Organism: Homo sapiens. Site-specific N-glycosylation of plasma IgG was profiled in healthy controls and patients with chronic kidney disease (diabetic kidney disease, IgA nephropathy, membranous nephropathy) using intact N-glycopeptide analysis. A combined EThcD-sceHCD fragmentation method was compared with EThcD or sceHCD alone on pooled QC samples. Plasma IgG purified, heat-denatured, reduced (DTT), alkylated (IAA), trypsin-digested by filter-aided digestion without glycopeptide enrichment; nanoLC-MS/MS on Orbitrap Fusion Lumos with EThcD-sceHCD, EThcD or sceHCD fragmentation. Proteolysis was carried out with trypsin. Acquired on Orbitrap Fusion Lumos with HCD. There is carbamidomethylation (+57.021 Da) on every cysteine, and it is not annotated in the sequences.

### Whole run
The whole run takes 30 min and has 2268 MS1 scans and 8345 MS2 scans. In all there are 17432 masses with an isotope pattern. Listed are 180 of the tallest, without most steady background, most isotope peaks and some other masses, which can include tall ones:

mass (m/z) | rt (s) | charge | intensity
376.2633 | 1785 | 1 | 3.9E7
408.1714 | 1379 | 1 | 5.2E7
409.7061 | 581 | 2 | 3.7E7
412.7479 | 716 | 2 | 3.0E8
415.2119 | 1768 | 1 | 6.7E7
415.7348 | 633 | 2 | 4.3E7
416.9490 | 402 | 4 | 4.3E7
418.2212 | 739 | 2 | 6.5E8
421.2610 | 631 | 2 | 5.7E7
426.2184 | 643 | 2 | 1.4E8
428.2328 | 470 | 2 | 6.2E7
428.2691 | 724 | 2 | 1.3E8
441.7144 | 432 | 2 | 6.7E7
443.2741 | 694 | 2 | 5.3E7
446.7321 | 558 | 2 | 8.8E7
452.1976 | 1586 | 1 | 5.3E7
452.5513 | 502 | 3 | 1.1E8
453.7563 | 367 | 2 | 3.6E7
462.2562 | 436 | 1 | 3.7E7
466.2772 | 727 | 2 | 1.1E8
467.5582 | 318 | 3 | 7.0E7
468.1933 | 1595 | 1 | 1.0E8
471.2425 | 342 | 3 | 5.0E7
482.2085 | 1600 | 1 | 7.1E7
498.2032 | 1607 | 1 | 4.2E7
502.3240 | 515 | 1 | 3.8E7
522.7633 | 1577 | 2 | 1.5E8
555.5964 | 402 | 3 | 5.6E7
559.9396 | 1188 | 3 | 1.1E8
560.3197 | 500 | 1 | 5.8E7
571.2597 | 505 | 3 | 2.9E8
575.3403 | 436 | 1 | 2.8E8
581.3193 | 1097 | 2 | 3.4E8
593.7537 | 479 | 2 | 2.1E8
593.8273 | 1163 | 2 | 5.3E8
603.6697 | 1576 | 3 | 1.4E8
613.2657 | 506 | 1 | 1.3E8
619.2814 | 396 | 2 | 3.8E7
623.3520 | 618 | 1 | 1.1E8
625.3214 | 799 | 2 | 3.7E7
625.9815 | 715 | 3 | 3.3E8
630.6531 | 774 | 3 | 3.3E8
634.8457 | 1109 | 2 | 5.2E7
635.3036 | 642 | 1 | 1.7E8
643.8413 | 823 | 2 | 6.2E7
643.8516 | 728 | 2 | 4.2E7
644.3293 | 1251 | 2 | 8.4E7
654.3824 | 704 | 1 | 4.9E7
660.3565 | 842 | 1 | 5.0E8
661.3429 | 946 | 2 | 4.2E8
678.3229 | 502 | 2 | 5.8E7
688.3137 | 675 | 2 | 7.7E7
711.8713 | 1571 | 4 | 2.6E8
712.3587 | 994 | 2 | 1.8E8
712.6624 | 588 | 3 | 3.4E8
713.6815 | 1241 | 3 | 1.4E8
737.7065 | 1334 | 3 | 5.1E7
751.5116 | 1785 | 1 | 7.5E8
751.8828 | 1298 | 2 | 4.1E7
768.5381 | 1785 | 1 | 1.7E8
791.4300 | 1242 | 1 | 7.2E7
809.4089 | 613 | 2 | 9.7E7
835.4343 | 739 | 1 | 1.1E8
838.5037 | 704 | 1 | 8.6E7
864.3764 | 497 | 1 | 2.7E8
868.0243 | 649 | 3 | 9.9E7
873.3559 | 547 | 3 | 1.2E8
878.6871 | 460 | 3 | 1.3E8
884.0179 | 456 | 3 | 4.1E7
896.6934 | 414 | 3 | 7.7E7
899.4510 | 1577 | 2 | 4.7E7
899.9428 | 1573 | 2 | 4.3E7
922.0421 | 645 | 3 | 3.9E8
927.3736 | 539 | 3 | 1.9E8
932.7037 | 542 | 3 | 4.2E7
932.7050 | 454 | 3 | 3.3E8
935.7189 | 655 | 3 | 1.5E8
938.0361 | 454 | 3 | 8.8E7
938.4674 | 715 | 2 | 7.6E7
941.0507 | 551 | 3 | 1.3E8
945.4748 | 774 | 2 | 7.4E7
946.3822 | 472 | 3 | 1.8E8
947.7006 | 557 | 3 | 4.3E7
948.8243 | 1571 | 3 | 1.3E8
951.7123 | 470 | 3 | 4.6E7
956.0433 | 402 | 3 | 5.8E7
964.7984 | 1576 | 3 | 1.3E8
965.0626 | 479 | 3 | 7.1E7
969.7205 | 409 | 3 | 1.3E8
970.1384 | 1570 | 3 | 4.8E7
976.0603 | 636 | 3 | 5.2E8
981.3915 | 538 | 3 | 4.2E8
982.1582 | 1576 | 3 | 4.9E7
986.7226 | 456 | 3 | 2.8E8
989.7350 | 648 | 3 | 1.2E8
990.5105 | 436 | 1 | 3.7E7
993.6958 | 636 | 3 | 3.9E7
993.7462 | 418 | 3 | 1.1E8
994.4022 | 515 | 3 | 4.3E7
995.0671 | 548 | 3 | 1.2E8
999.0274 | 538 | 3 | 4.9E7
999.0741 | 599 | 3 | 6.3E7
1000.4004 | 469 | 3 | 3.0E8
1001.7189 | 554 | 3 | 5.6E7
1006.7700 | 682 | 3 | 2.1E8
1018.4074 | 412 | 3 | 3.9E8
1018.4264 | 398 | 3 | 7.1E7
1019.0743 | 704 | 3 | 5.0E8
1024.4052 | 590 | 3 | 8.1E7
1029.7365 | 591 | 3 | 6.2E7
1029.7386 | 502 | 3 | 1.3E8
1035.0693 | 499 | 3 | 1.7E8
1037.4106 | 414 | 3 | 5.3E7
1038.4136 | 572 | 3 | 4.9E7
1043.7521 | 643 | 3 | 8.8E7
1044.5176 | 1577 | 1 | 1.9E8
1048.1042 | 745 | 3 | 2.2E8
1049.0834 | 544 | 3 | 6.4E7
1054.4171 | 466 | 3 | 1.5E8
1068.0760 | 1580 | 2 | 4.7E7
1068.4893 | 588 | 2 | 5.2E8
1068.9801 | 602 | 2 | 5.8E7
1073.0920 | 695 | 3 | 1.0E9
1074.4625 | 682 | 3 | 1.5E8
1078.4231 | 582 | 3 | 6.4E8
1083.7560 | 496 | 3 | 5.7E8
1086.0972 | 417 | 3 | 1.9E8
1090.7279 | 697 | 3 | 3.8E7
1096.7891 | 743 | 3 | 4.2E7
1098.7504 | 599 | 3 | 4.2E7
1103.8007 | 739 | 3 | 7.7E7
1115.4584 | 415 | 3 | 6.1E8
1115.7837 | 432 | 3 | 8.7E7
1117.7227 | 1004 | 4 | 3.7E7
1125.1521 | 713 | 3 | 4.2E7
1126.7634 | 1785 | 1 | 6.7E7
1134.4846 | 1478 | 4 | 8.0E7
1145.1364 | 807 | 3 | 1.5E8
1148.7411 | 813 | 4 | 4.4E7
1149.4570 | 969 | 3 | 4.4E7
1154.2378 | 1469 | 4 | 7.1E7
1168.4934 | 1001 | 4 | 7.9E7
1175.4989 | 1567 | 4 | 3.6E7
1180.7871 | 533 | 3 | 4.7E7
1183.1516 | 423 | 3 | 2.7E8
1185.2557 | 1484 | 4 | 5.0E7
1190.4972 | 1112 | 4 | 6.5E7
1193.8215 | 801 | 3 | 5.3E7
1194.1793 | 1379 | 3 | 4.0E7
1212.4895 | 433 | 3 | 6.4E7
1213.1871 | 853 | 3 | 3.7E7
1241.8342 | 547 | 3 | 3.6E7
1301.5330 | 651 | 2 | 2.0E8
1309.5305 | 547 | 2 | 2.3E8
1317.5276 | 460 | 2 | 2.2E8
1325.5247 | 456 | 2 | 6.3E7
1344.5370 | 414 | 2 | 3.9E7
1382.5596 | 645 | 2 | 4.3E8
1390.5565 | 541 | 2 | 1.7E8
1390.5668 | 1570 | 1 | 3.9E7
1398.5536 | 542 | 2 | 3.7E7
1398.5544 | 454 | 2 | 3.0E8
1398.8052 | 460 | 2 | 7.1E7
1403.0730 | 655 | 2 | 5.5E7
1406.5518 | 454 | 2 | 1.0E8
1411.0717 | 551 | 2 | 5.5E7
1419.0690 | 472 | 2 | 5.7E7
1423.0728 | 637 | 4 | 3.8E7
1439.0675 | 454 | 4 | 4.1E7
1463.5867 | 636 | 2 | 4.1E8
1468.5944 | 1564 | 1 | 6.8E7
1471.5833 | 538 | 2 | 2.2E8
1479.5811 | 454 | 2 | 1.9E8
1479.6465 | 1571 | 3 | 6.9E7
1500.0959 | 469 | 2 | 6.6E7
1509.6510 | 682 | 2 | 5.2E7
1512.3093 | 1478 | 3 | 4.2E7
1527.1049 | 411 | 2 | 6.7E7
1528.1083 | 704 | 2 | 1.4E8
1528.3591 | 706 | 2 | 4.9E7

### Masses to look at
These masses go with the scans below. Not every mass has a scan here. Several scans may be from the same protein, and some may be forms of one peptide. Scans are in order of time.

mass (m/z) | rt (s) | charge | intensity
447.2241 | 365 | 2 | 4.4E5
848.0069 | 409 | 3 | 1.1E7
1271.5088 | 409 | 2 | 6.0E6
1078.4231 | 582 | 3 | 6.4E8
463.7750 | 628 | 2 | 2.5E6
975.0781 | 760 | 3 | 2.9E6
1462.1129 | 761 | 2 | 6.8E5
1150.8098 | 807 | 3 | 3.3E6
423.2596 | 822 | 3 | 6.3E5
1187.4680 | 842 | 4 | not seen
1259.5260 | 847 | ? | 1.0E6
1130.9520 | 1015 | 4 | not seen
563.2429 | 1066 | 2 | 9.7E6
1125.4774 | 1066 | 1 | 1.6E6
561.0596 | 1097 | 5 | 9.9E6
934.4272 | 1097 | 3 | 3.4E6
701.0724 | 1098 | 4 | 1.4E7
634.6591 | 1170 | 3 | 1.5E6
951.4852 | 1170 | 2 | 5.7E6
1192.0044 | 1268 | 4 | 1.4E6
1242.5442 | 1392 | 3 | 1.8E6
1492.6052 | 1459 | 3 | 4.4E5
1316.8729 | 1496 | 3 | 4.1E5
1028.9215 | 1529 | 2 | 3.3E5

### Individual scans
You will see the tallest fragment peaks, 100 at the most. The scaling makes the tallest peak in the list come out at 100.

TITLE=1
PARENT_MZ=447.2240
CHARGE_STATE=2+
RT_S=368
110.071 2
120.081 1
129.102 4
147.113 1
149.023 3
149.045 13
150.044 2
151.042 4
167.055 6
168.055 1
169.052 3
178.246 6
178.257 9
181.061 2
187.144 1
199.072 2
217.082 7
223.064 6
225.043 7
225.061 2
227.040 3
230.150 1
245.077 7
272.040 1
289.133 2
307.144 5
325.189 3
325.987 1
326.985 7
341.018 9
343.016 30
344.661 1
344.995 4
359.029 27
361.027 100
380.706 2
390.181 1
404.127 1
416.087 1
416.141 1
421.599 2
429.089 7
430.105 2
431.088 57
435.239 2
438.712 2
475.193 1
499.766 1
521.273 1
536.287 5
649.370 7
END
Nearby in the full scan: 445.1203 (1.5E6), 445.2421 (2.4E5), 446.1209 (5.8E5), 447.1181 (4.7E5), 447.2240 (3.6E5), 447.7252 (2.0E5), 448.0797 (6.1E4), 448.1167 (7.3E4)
Proposed peptide: EDLKCTK - 35%
Peaks accounted for:
  129.10 y1-H2O
  147.11 y1
  217.08 a2
  230.15 y2-H2O
  245.08 b2
  325.19 y5 2+
  390.18 y3-H2O
  438.71 precursor-NH3 2+
  536.29 y4
  649.37 y5

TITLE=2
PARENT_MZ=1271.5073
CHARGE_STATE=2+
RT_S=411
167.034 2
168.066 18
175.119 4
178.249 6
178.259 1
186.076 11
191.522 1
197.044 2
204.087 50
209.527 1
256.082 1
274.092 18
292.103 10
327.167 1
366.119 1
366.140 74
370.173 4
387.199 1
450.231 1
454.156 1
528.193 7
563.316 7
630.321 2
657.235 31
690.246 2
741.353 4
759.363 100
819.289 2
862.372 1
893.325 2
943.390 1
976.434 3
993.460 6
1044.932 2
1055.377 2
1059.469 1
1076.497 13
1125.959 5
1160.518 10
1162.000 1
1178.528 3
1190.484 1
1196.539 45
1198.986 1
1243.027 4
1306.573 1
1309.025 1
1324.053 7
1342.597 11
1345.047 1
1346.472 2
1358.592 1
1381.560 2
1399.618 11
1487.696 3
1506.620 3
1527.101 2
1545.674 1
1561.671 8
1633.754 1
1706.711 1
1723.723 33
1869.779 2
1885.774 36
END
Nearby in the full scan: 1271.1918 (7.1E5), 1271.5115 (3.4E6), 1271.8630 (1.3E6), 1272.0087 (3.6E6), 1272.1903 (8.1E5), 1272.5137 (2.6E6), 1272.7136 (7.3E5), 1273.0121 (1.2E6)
Proposed peptide: NNSDISSTR carrying about 1549 Da of N-glycan of unsettled composition - 90%
Peaks accounted for:
  168.07 oxonium HexNAc-2H2O
  175.12 y1
  186.08 oxonium HexNAc-H2O
  204.09 oxonium HexNAc
  274.09 oxonium NeuAc-H2O
  292.10 oxonium NeuAc
  366.14 oxonium HexHexNAc
  450.23 y4
  528.19 oxonium Hex2HexNAc
  563.32 y5
  657.24 oxonium HexHexNAcNeuAc
  862.37 Y4 2+
  943.39 Y5 2+
  993.46 Y0
  1196.54 Y1
  1399.62 Y2
  1561.67 Y3
  1723.72 Y4
  1885.77 Y5

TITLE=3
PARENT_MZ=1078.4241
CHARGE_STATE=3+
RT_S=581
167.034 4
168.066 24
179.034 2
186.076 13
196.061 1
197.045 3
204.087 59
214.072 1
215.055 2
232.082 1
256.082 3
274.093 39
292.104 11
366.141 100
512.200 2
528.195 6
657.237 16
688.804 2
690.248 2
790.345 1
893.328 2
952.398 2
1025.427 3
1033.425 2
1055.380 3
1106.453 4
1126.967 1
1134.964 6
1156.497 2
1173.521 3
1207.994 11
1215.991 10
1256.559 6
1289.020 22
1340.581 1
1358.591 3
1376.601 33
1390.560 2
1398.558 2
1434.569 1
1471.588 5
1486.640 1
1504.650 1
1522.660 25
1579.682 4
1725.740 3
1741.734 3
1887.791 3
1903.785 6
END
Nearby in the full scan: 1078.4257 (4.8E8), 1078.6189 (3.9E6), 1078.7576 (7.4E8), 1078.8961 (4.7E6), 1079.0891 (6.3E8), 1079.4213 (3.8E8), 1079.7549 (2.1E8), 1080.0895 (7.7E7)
Proposed peptide: no confident match

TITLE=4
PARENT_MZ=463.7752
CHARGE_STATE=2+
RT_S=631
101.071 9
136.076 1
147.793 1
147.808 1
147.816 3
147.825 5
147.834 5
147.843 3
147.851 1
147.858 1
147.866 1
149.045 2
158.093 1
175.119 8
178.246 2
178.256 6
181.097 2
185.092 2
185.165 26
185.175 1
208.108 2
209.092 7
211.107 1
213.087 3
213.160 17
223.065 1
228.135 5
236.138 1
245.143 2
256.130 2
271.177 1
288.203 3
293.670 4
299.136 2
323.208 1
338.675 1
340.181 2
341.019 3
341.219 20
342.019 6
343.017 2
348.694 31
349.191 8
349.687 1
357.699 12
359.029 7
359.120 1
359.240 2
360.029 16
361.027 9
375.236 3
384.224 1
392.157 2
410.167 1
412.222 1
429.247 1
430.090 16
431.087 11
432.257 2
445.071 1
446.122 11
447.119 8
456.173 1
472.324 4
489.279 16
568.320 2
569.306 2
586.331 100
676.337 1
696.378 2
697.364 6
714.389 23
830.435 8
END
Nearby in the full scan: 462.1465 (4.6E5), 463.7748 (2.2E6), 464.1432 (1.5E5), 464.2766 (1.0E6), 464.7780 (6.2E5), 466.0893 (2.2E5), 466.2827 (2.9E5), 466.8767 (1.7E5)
Proposed peptide: LVQPGGSLR - 99%
Peaks accounted for:
  101.07 immonium Q
  158.09 y1-NH3
  175.12 y1
  185.17 a2
  213.16 b2
  228.14 internal VQ
  236.14 y5-H2O 2+
  245.14 y5 2+
  271.18 y2-NH3
  288.20 y2
  293.67 y6 2+
  299.14 internal PGGS
  323.21 b3-H2O
  341.22 b3
  348.69 y7-H2O 2+
  357.70 y7 2+
  375.24 y3
  412.22 internal PGGSL
  432.26 y4
  489.28 y5
  568.32 y6-H2O
  569.31 y6-NH3
  586.33 y6
  696.38 y7-H2O
  697.36 y7-NH3
  714.39 y7

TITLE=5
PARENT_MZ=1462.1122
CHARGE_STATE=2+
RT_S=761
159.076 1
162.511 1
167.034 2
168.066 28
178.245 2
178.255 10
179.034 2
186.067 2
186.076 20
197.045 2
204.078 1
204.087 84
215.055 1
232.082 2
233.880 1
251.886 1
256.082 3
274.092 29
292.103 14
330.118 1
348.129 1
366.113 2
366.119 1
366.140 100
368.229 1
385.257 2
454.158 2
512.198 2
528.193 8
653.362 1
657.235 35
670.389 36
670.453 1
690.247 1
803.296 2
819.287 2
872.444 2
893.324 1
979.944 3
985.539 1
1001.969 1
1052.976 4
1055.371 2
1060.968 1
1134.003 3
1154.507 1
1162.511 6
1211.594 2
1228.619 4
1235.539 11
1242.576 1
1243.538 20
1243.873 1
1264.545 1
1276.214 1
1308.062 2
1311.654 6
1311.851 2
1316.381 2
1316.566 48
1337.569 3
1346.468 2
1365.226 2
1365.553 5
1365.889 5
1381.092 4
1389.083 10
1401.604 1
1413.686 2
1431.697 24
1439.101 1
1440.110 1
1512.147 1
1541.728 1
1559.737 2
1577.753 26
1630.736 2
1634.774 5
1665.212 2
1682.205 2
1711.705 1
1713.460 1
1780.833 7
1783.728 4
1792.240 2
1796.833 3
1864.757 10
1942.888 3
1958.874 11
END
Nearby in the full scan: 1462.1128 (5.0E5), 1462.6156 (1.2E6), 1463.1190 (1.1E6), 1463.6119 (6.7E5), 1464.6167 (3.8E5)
Proposed peptide: EN[+1694.6027]ISDPTSPLR - 90%
Peaks accounted for:
  168.07 oxonium HexNAc-2H2O
  186.08 oxonium HexNAc-H2O
  204.09 oxonium HexNAc
  274.09 oxonium NeuAc-H2O
  292.10 oxonium NeuAc
  366.14 oxonium HexHexNAc
  368.23 y3-NH3
  385.26 y3
  512.20 oxonium HexHexNAcFuc
  528.19 oxonium Hex2HexNAc
  653.36 y6-NH3
  657.24 oxonium HexHexNAcNeuAc
  670.39 y6
  872.44 y8
  979.94 Y4 2+
  985.54 y9
  1060.97 Y5 2+
  1228.62 Y0
  1431.70 Y1
  1577.75 Y1+Fuc
  1634.77 Y2
  1780.83 Y2+Fuc
  1796.83 Y3
  1958.87 Y4

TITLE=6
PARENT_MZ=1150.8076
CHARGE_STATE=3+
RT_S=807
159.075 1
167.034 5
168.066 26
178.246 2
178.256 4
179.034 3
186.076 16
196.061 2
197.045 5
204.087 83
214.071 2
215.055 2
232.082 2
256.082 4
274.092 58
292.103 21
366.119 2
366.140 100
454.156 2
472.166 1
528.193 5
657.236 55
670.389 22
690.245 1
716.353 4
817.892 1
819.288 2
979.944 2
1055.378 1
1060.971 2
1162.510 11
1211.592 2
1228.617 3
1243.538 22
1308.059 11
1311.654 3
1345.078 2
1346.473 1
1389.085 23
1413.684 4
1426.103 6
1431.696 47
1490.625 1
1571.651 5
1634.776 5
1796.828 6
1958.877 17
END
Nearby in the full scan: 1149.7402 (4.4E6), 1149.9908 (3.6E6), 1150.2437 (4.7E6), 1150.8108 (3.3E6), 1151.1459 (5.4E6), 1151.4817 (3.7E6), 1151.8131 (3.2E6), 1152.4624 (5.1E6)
Proposed peptide: unassigned

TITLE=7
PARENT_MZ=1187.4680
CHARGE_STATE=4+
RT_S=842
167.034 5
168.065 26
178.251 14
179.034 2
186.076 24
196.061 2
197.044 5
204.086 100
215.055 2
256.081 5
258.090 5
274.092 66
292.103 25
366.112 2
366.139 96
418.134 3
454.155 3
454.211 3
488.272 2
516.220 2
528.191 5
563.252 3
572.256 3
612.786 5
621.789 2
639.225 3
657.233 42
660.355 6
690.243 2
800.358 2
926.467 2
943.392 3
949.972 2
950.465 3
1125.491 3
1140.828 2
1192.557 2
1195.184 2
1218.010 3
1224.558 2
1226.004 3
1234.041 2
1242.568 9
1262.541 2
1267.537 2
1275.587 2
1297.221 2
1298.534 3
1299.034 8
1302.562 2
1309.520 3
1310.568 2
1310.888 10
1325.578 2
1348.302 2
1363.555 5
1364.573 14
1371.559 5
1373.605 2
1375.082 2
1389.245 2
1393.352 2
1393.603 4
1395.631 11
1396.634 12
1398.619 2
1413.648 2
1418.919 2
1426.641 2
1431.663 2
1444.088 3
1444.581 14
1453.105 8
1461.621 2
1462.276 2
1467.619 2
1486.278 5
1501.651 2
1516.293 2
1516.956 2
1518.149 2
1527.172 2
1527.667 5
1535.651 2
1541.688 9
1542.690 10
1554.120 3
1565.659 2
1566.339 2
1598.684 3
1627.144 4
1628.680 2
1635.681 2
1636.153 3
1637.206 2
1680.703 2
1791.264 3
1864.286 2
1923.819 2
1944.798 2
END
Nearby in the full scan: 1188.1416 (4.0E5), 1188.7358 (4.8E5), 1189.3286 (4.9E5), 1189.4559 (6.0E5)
Proposed peptide: YEAVSFMDVNSTWR carrying about 3042 Da of N-glycan of unsettled composition - 90%
Peaks accounted for:
  168.07 oxonium HexNAc-2H2O
  186.08 oxonium HexNAc-H2O
  204.09 oxonium HexNAc
  366.14 oxonium HexHexNAc
  528.19 oxonium Hex2HexNAc
  612.79 y10-H2O 2+
  621.79 y10 2+
  943.39 b8
  1218.01 Y4 2+
  1224.56 y10-H2O
  1242.57 y10
  1299.03 Y5 2+
  1395.63 y12-NH3
  1396.63 y12-NH3 isotope
  1541.69 y13
  1542.69 y13 isotope

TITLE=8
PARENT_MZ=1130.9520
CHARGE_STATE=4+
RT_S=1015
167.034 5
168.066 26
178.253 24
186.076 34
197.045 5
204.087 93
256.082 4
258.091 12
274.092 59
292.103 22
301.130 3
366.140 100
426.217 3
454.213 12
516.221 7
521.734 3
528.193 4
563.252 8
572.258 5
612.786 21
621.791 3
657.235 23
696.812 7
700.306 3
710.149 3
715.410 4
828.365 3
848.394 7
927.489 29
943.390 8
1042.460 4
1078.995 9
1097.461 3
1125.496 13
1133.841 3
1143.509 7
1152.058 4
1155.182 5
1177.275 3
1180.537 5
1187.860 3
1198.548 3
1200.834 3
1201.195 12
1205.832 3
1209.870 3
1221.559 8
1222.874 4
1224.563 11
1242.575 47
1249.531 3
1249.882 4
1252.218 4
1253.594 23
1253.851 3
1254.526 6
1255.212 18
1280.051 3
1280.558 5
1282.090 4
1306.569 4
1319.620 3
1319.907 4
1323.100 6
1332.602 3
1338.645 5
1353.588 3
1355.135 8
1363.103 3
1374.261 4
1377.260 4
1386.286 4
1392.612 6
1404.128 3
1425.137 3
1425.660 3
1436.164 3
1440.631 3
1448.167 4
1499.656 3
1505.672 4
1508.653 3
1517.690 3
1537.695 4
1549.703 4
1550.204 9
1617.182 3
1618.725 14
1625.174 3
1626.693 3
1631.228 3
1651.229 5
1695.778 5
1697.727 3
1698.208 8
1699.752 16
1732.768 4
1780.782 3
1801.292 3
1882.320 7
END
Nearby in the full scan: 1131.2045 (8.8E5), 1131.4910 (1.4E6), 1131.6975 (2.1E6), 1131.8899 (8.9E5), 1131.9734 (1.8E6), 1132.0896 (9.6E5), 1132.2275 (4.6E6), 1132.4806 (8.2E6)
Proposed peptide: no reliable match

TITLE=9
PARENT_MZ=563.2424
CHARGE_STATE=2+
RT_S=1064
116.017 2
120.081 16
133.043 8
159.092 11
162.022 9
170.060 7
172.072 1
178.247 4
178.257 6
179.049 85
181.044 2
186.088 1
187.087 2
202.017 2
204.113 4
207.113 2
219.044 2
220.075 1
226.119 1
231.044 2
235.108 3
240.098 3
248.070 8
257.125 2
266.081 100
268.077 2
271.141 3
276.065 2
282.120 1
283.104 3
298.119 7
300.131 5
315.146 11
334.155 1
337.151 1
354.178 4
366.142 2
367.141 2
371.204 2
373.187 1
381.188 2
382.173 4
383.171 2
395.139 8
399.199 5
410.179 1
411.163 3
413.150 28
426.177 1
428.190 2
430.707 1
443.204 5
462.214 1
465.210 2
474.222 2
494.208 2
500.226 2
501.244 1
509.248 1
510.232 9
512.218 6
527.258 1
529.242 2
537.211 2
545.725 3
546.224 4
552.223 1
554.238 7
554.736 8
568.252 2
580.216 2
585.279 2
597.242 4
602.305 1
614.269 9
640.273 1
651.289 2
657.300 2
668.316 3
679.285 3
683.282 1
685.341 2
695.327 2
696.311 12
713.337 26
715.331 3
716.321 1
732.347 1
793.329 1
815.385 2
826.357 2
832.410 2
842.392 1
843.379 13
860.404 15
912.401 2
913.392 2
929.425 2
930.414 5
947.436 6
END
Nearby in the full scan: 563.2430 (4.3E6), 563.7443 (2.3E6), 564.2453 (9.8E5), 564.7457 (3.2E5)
Proposed peptide: WQQGNVFSC - 99%
Peaks accounted for:
  120.08 immonium F
  133.04 immonium C(cam)
  159.09 immonium W
  172.07 internal GN
  179.05 y1
  186.09 internal QG
  207.11 internal FS-CO
  235.11 internal FS
  248.07 y2-H2O
  257.13 internal QQ
  266.08 y2
  271.14 internal GNV
  298.12 b2-NH3
  300.13 internal QGN
  315.15 b2
  395.14 y3-H2O
  399.20 internal QGNV
  413.15 y3
  426.18 b3-NH3
  428.19 internal QQGN
  443.20 b3
  494.21 y4-H2O
  500.23 b4
  512.22 y4
  554.24 precursor-H2O 2+
  554.74 precursor-H2O 2+ isotope
  597.24 b5-NH3
  614.27 b5
  683.28 y6
  685.34 a6
  695.33 b6-H2O
  696.31 b6-NH3
  713.34 b6
  793.33 y7-H2O
  832.41 a7
  842.39 b7-H2O
  843.38 b7-NH3
  860.40 b7
  929.43 b8-H2O
  930.41 b8-NH3
  947.44 b8

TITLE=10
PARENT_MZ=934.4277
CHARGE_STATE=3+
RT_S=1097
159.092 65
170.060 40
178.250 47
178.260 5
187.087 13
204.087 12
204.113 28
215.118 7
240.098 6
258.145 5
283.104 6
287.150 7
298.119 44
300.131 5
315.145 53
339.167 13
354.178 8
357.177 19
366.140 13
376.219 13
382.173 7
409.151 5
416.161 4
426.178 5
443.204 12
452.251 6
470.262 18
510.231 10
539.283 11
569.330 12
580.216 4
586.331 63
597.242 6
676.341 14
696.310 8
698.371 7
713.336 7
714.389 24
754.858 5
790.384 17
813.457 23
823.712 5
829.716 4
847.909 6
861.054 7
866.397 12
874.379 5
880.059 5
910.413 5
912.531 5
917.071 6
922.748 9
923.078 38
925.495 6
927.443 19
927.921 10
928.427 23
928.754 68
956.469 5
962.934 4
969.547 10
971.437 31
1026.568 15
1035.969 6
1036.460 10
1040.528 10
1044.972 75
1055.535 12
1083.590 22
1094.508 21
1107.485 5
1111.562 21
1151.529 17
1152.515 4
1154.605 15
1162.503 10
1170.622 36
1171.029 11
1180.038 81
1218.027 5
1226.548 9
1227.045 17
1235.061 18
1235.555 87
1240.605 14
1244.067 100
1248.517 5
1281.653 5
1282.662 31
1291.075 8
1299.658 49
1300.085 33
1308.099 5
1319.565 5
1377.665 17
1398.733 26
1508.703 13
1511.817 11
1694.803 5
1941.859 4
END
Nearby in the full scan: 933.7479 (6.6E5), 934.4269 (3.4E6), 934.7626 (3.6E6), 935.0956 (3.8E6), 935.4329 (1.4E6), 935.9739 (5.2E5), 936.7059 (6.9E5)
Compared with scan 9, this peptide measures about 1675.79 Da heavier. Recurring here: that scan's b2, b3 and b6. Moved by the same mass: that scan's y2 to 1941.86 (y16 here).
Proposed peptide: WQQGNVFSCSVMHEALHNHYTQK - 99%
Peaks accounted for:
  159.09 immonium W
  258.15 y2-NH3
  287.15 a2
  298.12 b2-NH3
  300.13 internal QGN
  315.15 b2
  376.22 y3
  426.18 b3-NH3
  443.20 b3
  539.28 y4
  597.24 b5-NH3
  676.34 y5
  696.31 b6-NH3
  713.34 b6
  754.86 y12 2+
  790.38 y6
  829.72 y21 3+
  847.91 y14 2+
  910.41 y7-NH3
  927.44 y7
  927.92 y15 2+
  928.43 precursor-H2O 3+
  928.75 precursor-NH3 3+
  962.93 y16-NH3 2+
  971.44 y16 2+
  1035.97 y17-H2O 2+
  1036.46 y17-NH3 2+
  1040.53 y8
  1044.97 y17 2+
  1094.51 y18 2+
  1111.56 y9
  1151.53 y19 2+
  1171.03 y20-H2O 2+
  1180.04 y20 2+
  1235.06 y21-H2O 2+
  1235.56 y21-NH3 2+
  1240.61 y10
  1244.07 y21 2+
  1308.10 y22 2+
  1319.57 b22-NH3 2+
  1377.67 y11
  1508.70 y12
  1694.80 y14
  1941.86 y16

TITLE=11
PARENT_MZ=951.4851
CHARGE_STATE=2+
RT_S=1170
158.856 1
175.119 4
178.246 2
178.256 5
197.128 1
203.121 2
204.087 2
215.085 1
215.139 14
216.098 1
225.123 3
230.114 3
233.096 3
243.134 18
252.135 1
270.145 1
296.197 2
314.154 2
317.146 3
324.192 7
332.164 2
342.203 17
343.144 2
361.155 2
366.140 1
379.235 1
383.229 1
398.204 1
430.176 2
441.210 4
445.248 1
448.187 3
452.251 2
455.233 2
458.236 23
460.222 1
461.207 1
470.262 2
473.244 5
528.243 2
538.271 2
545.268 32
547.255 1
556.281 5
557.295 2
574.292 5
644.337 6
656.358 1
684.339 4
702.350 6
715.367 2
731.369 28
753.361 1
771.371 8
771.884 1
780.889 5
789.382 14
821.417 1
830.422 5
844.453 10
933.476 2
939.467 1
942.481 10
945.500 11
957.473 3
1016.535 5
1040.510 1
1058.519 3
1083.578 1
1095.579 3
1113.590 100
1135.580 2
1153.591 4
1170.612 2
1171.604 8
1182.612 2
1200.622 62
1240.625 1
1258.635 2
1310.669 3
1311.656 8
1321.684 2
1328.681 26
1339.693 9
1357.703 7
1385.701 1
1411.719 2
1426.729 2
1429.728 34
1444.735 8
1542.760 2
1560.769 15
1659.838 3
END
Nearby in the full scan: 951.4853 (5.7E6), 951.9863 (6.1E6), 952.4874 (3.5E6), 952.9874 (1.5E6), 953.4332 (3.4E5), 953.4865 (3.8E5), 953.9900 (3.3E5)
Proposed peptide: EIVMTQSPATLSVSPGER - 99%
Peaks accounted for:
  175.12 y1
  215.09 internal MT-H2O
  215.14 a2
  216.10 internal QS
  225.12 b2-H2O
  230.11 internal TQ
  233.10 internal MT
  243.13 b2
  252.14 internal PAT-H2O
  270.15 internal PAT
  314.15 internal VMT-H2O
  317.15 internal TQS
  324.19 b3-H2O
  332.16 internal VMT
  342.20 b3
  343.14 internal MTQ-H2O
  361.16 internal MTQ
  383.23 internal PATL
  441.21 y4-NH3
  445.25 a4
  448.19 internal MTQS
  455.23 b4-H2O
  458.24 y4
  460.22 internal VMTQ
  470.26 internal PATLS
  473.24 b4
  528.24 y5-NH3
  545.27 y5
  556.28 b5-H2O
  557.30 y11 2+
  574.29 b5
  644.34 y6
  684.34 b6-H2O
  702.35 b6
  715.37 y14 2+
  731.37 y7
  771.37 b7-H2O
  771.88 y15-H2O 2+
  780.89 y15 2+
  789.38 b7
  821.42 y16-H2O 2+
  830.42 y16 2+
  844.45 y8
  939.47 b9-H2O
  942.48 precursor-H2O 2+
  945.50 y9
  957.47 b9
  1016.54 y10
  1040.51 b10-H2O
  1058.52 b10
  1095.58 y11-H2O
  1113.59 y11
  1153.59 b11-H2O
  1171.60 b11
  1182.61 y12-H2O
  1200.62 y12
  1240.63 b12-H2O
  1258.64 b12
  1310.67 y13-H2O
  1311.66 y13-NH3
  1328.68 y13
  1339.69 b13-H2O
  1357.70 b13
  1411.72 y14-H2O
  1426.73 b14-H2O
  1429.73 y14
  1444.74 b14
  1542.76 y15-H2O
  1560.77 y15
  1659.84 y16

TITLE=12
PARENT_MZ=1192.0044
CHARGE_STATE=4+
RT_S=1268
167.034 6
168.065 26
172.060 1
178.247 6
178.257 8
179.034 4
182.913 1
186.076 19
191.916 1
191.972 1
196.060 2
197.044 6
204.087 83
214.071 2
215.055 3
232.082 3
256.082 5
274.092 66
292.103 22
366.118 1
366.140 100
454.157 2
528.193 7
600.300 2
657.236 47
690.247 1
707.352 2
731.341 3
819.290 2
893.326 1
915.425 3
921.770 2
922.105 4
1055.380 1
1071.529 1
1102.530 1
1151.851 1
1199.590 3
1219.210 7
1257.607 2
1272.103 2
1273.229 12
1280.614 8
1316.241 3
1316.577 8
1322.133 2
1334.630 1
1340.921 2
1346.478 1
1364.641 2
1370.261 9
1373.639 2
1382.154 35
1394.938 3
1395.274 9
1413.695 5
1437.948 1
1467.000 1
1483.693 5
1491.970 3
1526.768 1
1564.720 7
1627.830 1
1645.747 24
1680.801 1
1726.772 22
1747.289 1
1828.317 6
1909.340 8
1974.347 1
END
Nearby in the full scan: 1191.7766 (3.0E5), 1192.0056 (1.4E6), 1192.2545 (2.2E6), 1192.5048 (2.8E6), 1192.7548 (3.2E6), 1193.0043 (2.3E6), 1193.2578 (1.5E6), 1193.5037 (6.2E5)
Proposed peptide: none found

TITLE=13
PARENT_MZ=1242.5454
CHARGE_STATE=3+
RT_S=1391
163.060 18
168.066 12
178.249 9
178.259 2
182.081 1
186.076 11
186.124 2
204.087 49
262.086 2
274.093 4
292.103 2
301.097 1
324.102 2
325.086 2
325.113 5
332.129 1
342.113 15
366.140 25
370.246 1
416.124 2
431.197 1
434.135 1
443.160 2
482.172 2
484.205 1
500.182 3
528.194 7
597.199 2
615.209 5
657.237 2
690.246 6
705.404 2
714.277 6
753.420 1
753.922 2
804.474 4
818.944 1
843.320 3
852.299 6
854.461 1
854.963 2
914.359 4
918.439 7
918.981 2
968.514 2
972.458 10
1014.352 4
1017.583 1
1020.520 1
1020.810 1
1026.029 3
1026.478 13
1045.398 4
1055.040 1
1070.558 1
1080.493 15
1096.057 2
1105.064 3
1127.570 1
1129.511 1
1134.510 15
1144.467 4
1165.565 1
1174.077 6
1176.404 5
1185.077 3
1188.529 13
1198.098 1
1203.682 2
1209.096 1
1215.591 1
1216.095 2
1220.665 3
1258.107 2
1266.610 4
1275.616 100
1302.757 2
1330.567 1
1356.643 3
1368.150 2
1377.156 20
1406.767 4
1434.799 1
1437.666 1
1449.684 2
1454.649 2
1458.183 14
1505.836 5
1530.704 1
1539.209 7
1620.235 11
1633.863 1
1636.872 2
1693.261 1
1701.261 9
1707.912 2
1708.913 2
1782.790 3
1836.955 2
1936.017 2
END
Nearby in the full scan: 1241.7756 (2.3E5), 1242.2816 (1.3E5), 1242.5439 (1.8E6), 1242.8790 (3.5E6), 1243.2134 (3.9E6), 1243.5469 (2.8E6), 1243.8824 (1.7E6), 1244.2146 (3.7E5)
Proposed peptide: LAGKPTHVNVSVVMAEVDGTCY with an N-glycan of about 1378 Da, composition not settled - 90%
Peaks accounted for:
  168.07 oxonium HexNAc-2H2O
  182.08 y1
  186.08 oxonium HexNAc-H2O
  186.12 internal GK
  204.09 oxonium HexNAc
  262.09 internal TC
  324.10 y2-H2O
  332.13 internal MAE
  342.11 y2
  366.14 oxonium HexHexNAc
  370.25 b4
  431.20 internal VMAE
  434.14 internal DGTC
  443.16 y3
  482.17 y4-H2O
  500.18 y4
  528.19 oxonium Hex2HexNAc
  597.20 y5-H2O
  615.21 y5
  705.40 b7
  714.28 y6
  804.47 b8
  843.32 y7
  914.36 y8
  918.44 Y2 3+
  972.46 Y3 3+
  1017.58 b10
  1026.48 Y4 3+
  1045.40 y9
  1080.49 Y5 3+
  1144.47 y10
  1174.08 Y0 2+
  1203.68 b12
  1275.62 Y1 2+
  1302.76 b13
  1330.57 y12
  1377.16 Y2 2+
  1458.18 Y3 2+
  1539.21 Y4 2+
  1620.24 Y5 2+
  1633.86 b16

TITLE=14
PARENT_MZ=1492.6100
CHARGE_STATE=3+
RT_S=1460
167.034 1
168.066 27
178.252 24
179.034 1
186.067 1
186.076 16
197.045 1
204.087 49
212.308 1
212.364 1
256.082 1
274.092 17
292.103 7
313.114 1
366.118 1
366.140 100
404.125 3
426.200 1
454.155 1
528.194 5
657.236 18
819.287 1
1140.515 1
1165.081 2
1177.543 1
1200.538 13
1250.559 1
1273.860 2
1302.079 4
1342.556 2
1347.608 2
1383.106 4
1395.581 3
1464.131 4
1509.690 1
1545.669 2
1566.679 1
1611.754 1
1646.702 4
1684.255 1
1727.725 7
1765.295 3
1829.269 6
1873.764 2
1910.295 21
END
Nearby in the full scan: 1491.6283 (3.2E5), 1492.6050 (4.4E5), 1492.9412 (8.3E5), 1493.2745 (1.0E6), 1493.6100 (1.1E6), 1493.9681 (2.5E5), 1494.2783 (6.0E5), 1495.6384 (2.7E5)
Proposed peptide: no peptide assigned

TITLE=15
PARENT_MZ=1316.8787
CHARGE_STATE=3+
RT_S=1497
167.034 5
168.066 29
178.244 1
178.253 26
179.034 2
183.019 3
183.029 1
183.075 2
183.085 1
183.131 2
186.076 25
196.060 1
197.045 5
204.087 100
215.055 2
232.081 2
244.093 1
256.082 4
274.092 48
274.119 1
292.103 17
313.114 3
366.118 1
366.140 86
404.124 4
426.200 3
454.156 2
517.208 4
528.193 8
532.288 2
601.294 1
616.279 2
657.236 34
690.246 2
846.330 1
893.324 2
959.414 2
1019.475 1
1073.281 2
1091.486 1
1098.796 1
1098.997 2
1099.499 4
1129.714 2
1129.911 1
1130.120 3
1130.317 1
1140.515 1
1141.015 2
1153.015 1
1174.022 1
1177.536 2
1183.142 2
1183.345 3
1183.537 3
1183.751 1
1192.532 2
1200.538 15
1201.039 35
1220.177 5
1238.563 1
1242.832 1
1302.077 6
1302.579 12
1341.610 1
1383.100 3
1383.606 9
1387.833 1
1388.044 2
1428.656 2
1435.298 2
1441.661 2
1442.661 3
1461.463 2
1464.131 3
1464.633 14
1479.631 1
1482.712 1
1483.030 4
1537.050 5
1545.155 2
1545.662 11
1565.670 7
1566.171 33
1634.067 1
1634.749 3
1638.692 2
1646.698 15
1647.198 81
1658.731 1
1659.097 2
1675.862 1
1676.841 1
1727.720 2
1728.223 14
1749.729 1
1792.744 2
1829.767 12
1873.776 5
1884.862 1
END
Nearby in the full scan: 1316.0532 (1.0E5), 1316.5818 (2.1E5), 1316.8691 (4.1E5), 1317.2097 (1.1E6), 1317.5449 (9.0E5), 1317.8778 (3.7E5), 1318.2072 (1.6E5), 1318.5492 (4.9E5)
Proposed peptide: DQCIVDDITYNVN[+1751.6242]DTFHK - 90%
Peaks accounted for:
  168.07 oxonium HexNAc-2H2O
  186.08 oxonium HexNAc-H2O
  204.09 oxonium HexNAc
  244.09 b2
  274.09 oxonium NeuAc-H2O
  274.12 internal CI
  292.10 oxonium NeuAc
  366.14 oxonium HexHexNAc
  404.12 b3
  517.21 b4
  528.19 oxonium Hex2HexNAc
  532.29 y4
  616.28 b5
  657.24 oxonium HexHexNAcNeuAc
  846.33 b7
  959.41 b8
  1099.00 Y0 2+
  1099.50 Y0 2+ isotope
  1200.54 Y1 2+
  1201.04 Y1 2+ isotope
  1302.08 Y2 2+
  1302.58 Y2 2+ isotope
  1383.10 Y3 2+
  1383.61 Y3 2+ isotope
  1464.13 Y4 2+
  1545.16 Y5 2+
  1749.73 b15-NH3

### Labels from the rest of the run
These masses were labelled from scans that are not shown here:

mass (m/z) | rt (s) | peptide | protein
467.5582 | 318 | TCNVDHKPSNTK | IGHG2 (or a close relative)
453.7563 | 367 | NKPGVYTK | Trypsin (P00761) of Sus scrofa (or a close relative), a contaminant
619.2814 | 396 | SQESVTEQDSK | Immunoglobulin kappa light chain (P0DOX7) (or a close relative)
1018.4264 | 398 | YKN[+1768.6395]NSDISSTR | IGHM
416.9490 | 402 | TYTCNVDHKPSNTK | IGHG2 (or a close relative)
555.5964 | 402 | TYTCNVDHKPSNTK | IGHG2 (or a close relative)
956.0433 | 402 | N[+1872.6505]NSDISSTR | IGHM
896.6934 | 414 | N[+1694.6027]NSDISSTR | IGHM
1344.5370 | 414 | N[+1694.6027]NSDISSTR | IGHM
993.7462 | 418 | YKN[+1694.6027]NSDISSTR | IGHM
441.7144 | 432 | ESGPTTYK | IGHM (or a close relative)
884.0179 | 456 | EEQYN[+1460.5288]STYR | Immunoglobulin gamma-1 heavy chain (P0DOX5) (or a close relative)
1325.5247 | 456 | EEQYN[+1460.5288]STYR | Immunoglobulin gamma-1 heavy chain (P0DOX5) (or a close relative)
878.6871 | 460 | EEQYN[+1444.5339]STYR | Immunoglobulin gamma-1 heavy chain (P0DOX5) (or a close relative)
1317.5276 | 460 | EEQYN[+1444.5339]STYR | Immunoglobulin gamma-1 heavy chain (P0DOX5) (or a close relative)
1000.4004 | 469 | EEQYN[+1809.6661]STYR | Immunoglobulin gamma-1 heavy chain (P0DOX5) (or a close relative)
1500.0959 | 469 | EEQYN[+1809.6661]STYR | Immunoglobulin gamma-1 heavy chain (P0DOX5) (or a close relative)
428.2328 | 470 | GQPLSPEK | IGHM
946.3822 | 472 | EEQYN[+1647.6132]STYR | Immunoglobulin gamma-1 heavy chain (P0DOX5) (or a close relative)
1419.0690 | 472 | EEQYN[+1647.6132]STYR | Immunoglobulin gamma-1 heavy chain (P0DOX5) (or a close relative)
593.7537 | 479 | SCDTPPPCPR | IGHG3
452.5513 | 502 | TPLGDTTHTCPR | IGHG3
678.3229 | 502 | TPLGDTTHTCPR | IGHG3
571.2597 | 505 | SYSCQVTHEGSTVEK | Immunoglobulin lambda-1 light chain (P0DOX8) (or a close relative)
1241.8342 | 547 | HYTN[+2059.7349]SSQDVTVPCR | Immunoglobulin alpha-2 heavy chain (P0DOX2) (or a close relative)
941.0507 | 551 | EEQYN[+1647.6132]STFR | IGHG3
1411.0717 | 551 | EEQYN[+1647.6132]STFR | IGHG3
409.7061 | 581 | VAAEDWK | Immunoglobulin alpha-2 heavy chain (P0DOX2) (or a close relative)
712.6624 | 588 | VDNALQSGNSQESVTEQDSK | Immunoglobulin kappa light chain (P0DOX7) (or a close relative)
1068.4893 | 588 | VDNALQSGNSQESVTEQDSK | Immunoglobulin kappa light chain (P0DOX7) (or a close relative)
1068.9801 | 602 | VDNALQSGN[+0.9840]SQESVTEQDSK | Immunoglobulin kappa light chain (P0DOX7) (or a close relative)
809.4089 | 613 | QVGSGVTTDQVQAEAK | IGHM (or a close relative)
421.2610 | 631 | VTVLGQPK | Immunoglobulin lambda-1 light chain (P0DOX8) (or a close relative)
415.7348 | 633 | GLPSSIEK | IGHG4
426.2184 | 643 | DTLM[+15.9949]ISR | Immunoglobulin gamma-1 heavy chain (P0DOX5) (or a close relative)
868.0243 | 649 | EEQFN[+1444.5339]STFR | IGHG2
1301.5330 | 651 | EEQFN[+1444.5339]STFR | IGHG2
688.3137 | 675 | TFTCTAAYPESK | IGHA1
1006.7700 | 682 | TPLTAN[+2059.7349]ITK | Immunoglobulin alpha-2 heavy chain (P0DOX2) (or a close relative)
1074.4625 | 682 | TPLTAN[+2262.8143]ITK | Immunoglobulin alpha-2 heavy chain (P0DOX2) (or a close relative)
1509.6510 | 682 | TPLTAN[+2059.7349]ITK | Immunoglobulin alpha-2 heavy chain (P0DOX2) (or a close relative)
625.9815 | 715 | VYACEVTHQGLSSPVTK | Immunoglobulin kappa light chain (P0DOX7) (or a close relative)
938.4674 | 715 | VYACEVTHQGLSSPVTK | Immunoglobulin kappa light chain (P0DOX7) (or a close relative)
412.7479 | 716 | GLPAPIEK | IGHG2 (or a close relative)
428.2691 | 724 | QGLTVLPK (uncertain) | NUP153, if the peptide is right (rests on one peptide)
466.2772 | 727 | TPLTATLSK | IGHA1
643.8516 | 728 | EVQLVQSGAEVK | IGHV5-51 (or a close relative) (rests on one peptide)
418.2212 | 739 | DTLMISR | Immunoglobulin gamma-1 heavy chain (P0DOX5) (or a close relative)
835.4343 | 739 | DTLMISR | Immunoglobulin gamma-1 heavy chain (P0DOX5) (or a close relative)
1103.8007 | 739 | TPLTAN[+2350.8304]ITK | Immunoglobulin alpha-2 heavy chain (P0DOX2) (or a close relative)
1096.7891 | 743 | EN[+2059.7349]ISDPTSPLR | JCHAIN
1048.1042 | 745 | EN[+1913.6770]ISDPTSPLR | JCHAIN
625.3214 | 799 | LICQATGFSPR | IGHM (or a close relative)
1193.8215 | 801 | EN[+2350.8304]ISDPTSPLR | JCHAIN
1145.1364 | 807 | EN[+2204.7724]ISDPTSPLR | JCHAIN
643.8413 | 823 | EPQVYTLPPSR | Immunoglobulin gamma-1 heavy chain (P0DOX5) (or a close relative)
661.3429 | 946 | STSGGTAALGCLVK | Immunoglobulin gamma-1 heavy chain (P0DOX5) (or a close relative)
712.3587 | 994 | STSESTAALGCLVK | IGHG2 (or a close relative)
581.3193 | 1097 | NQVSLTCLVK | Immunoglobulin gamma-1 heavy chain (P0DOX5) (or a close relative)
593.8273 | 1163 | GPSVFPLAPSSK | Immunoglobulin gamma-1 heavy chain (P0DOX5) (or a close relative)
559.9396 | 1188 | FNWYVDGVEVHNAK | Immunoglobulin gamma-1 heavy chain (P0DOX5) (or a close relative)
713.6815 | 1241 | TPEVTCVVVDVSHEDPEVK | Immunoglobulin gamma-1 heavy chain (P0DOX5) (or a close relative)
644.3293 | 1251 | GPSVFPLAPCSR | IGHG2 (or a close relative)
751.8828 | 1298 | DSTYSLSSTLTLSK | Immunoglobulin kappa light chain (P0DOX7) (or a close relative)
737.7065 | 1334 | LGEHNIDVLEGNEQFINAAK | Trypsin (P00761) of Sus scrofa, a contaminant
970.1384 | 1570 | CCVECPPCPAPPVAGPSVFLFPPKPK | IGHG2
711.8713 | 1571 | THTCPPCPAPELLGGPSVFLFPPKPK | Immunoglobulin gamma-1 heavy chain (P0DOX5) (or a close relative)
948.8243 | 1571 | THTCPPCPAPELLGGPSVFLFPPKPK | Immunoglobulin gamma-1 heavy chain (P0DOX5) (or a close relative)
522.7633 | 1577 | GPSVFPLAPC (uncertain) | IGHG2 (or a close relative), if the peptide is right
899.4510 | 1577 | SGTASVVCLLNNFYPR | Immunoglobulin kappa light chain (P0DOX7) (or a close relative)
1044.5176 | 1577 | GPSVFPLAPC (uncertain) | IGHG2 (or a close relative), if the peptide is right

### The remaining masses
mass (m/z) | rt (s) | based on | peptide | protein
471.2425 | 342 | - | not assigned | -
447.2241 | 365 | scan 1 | EDLKCTK (only a guess) | -
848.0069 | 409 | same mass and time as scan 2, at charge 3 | NNSDISSTR plus an N-glycan near 1549 Da; its composition is open | IGHM
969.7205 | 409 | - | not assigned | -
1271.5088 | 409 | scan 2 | NNSDISSTR with an N-glycan of about 1549 Da, composition not settled | IGHM
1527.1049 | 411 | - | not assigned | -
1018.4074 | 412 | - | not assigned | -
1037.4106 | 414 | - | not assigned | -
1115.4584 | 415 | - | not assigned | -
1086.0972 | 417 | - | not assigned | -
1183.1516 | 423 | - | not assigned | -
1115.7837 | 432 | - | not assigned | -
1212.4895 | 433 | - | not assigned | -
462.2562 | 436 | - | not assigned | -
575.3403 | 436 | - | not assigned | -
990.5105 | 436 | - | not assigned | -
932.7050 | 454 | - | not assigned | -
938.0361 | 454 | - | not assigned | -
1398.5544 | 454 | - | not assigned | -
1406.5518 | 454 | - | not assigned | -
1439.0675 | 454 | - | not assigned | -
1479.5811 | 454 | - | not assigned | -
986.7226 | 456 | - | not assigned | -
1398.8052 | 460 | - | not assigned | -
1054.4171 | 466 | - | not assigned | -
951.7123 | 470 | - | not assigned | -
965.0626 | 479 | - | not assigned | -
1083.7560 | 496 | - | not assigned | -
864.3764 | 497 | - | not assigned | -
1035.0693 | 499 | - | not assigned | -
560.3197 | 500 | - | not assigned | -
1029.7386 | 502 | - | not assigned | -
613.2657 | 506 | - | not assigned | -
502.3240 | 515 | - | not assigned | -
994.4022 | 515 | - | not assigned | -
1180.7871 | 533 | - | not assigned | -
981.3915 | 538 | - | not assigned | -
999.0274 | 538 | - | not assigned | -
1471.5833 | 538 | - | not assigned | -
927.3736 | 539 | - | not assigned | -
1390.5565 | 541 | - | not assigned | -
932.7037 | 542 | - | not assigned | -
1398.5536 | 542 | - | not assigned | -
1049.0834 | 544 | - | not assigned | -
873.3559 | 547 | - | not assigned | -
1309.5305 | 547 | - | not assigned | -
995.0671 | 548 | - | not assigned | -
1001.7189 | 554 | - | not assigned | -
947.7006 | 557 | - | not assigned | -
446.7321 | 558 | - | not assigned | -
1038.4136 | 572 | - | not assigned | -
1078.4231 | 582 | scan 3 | not assigned | -
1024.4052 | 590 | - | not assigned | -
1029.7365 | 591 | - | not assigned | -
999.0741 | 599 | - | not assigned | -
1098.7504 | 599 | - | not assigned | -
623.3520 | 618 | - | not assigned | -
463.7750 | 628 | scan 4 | LVQPGGSLR | IGHV3-74 (or a close relative)
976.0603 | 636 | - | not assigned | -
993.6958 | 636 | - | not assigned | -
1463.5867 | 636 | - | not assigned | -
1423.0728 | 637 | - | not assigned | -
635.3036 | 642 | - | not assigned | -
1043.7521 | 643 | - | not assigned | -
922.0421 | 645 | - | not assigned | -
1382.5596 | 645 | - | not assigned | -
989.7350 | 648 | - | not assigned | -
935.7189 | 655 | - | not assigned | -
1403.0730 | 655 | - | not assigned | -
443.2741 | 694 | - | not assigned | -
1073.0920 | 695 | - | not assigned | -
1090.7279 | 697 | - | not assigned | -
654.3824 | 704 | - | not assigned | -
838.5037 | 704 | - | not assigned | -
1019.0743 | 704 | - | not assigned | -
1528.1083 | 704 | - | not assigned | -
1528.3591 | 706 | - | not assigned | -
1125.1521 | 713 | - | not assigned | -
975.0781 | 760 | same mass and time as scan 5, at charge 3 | EN[+1694.6027]ISDPTSPLR | JCHAIN
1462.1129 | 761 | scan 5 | EN[+1694.6027]ISDPTSPLR | JCHAIN
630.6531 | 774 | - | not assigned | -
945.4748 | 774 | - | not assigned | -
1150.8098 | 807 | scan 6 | not assigned | -
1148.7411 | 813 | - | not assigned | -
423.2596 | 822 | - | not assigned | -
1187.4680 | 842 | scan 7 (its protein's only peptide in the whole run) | YEAVSFMDVNSTWR, glycosylated (about 3042 Da of glycan, composition uncertain) | ARTN (rests on one peptide)
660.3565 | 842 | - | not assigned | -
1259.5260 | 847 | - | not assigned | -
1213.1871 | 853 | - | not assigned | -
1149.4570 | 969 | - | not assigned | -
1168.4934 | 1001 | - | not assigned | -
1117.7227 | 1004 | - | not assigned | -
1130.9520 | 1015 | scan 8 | not assigned | -
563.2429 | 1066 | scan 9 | WQQGNVFSC | Immunoglobulin gamma-1 heavy chain (P0DOX5) (or a close relative)
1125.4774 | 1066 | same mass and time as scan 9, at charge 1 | WQQGNVFSC | Immunoglobulin gamma-1 heavy chain (P0DOX5) (or a close relative)
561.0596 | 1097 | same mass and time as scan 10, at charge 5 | WQQGNVFSCSVMHEALHNHYTQK | Immunoglobulin gamma-1 heavy chain (P0DOX5) (or a close relative)
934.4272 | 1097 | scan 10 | WQQGNVFSCSVMHEALHNHYTQK | Immunoglobulin gamma-1 heavy chain (P0DOX5) (or a close relative)
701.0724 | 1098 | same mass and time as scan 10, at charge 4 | WQQGNVFSCSVMHEALHNHYTQK | Immunoglobulin gamma-1 heavy chain (P0DOX5) (or a close relative)
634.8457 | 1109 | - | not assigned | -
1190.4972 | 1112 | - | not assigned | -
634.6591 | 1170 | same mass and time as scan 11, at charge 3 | EIVMTQSPATLSVSPGER | IGKV3D-15 (or a close relative)
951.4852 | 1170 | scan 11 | EIVMTQSPATLSVSPGER | IGKV3D-15 (or a close relative)
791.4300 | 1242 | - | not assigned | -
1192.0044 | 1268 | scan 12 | not assigned | -
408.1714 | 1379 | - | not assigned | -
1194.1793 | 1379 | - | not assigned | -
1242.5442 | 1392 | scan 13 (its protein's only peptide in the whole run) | LAGKPTHVNVSVVMAEVDGTCY, glycosylated (about 1378 Da of glycan, composition uncertain) | IGHA1 (rests on one peptide)
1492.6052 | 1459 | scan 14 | not assigned | -
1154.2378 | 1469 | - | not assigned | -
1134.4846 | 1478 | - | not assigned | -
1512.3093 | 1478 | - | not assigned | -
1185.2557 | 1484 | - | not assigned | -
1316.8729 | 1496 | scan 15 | DQCIVDDITYNVN[+1751.6242]DTFHK | FN1
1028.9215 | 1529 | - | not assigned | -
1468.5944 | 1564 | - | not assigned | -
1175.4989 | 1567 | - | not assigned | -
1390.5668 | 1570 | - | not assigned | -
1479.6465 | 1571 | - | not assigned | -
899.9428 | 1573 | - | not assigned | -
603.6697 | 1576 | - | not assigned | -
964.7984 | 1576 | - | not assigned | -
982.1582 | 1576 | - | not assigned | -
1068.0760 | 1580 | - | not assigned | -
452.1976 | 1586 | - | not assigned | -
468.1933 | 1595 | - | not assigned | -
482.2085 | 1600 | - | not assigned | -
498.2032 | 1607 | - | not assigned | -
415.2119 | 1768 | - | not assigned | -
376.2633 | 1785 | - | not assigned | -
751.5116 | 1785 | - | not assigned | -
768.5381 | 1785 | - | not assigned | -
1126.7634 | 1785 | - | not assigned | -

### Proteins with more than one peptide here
- Scans 9 and 10: 2 peptides of Immunoglobulin gamma-1 heavy chain (P0DOX5). These scans cover residues 419-441 of its 449 residues. Each could also come from a close relative.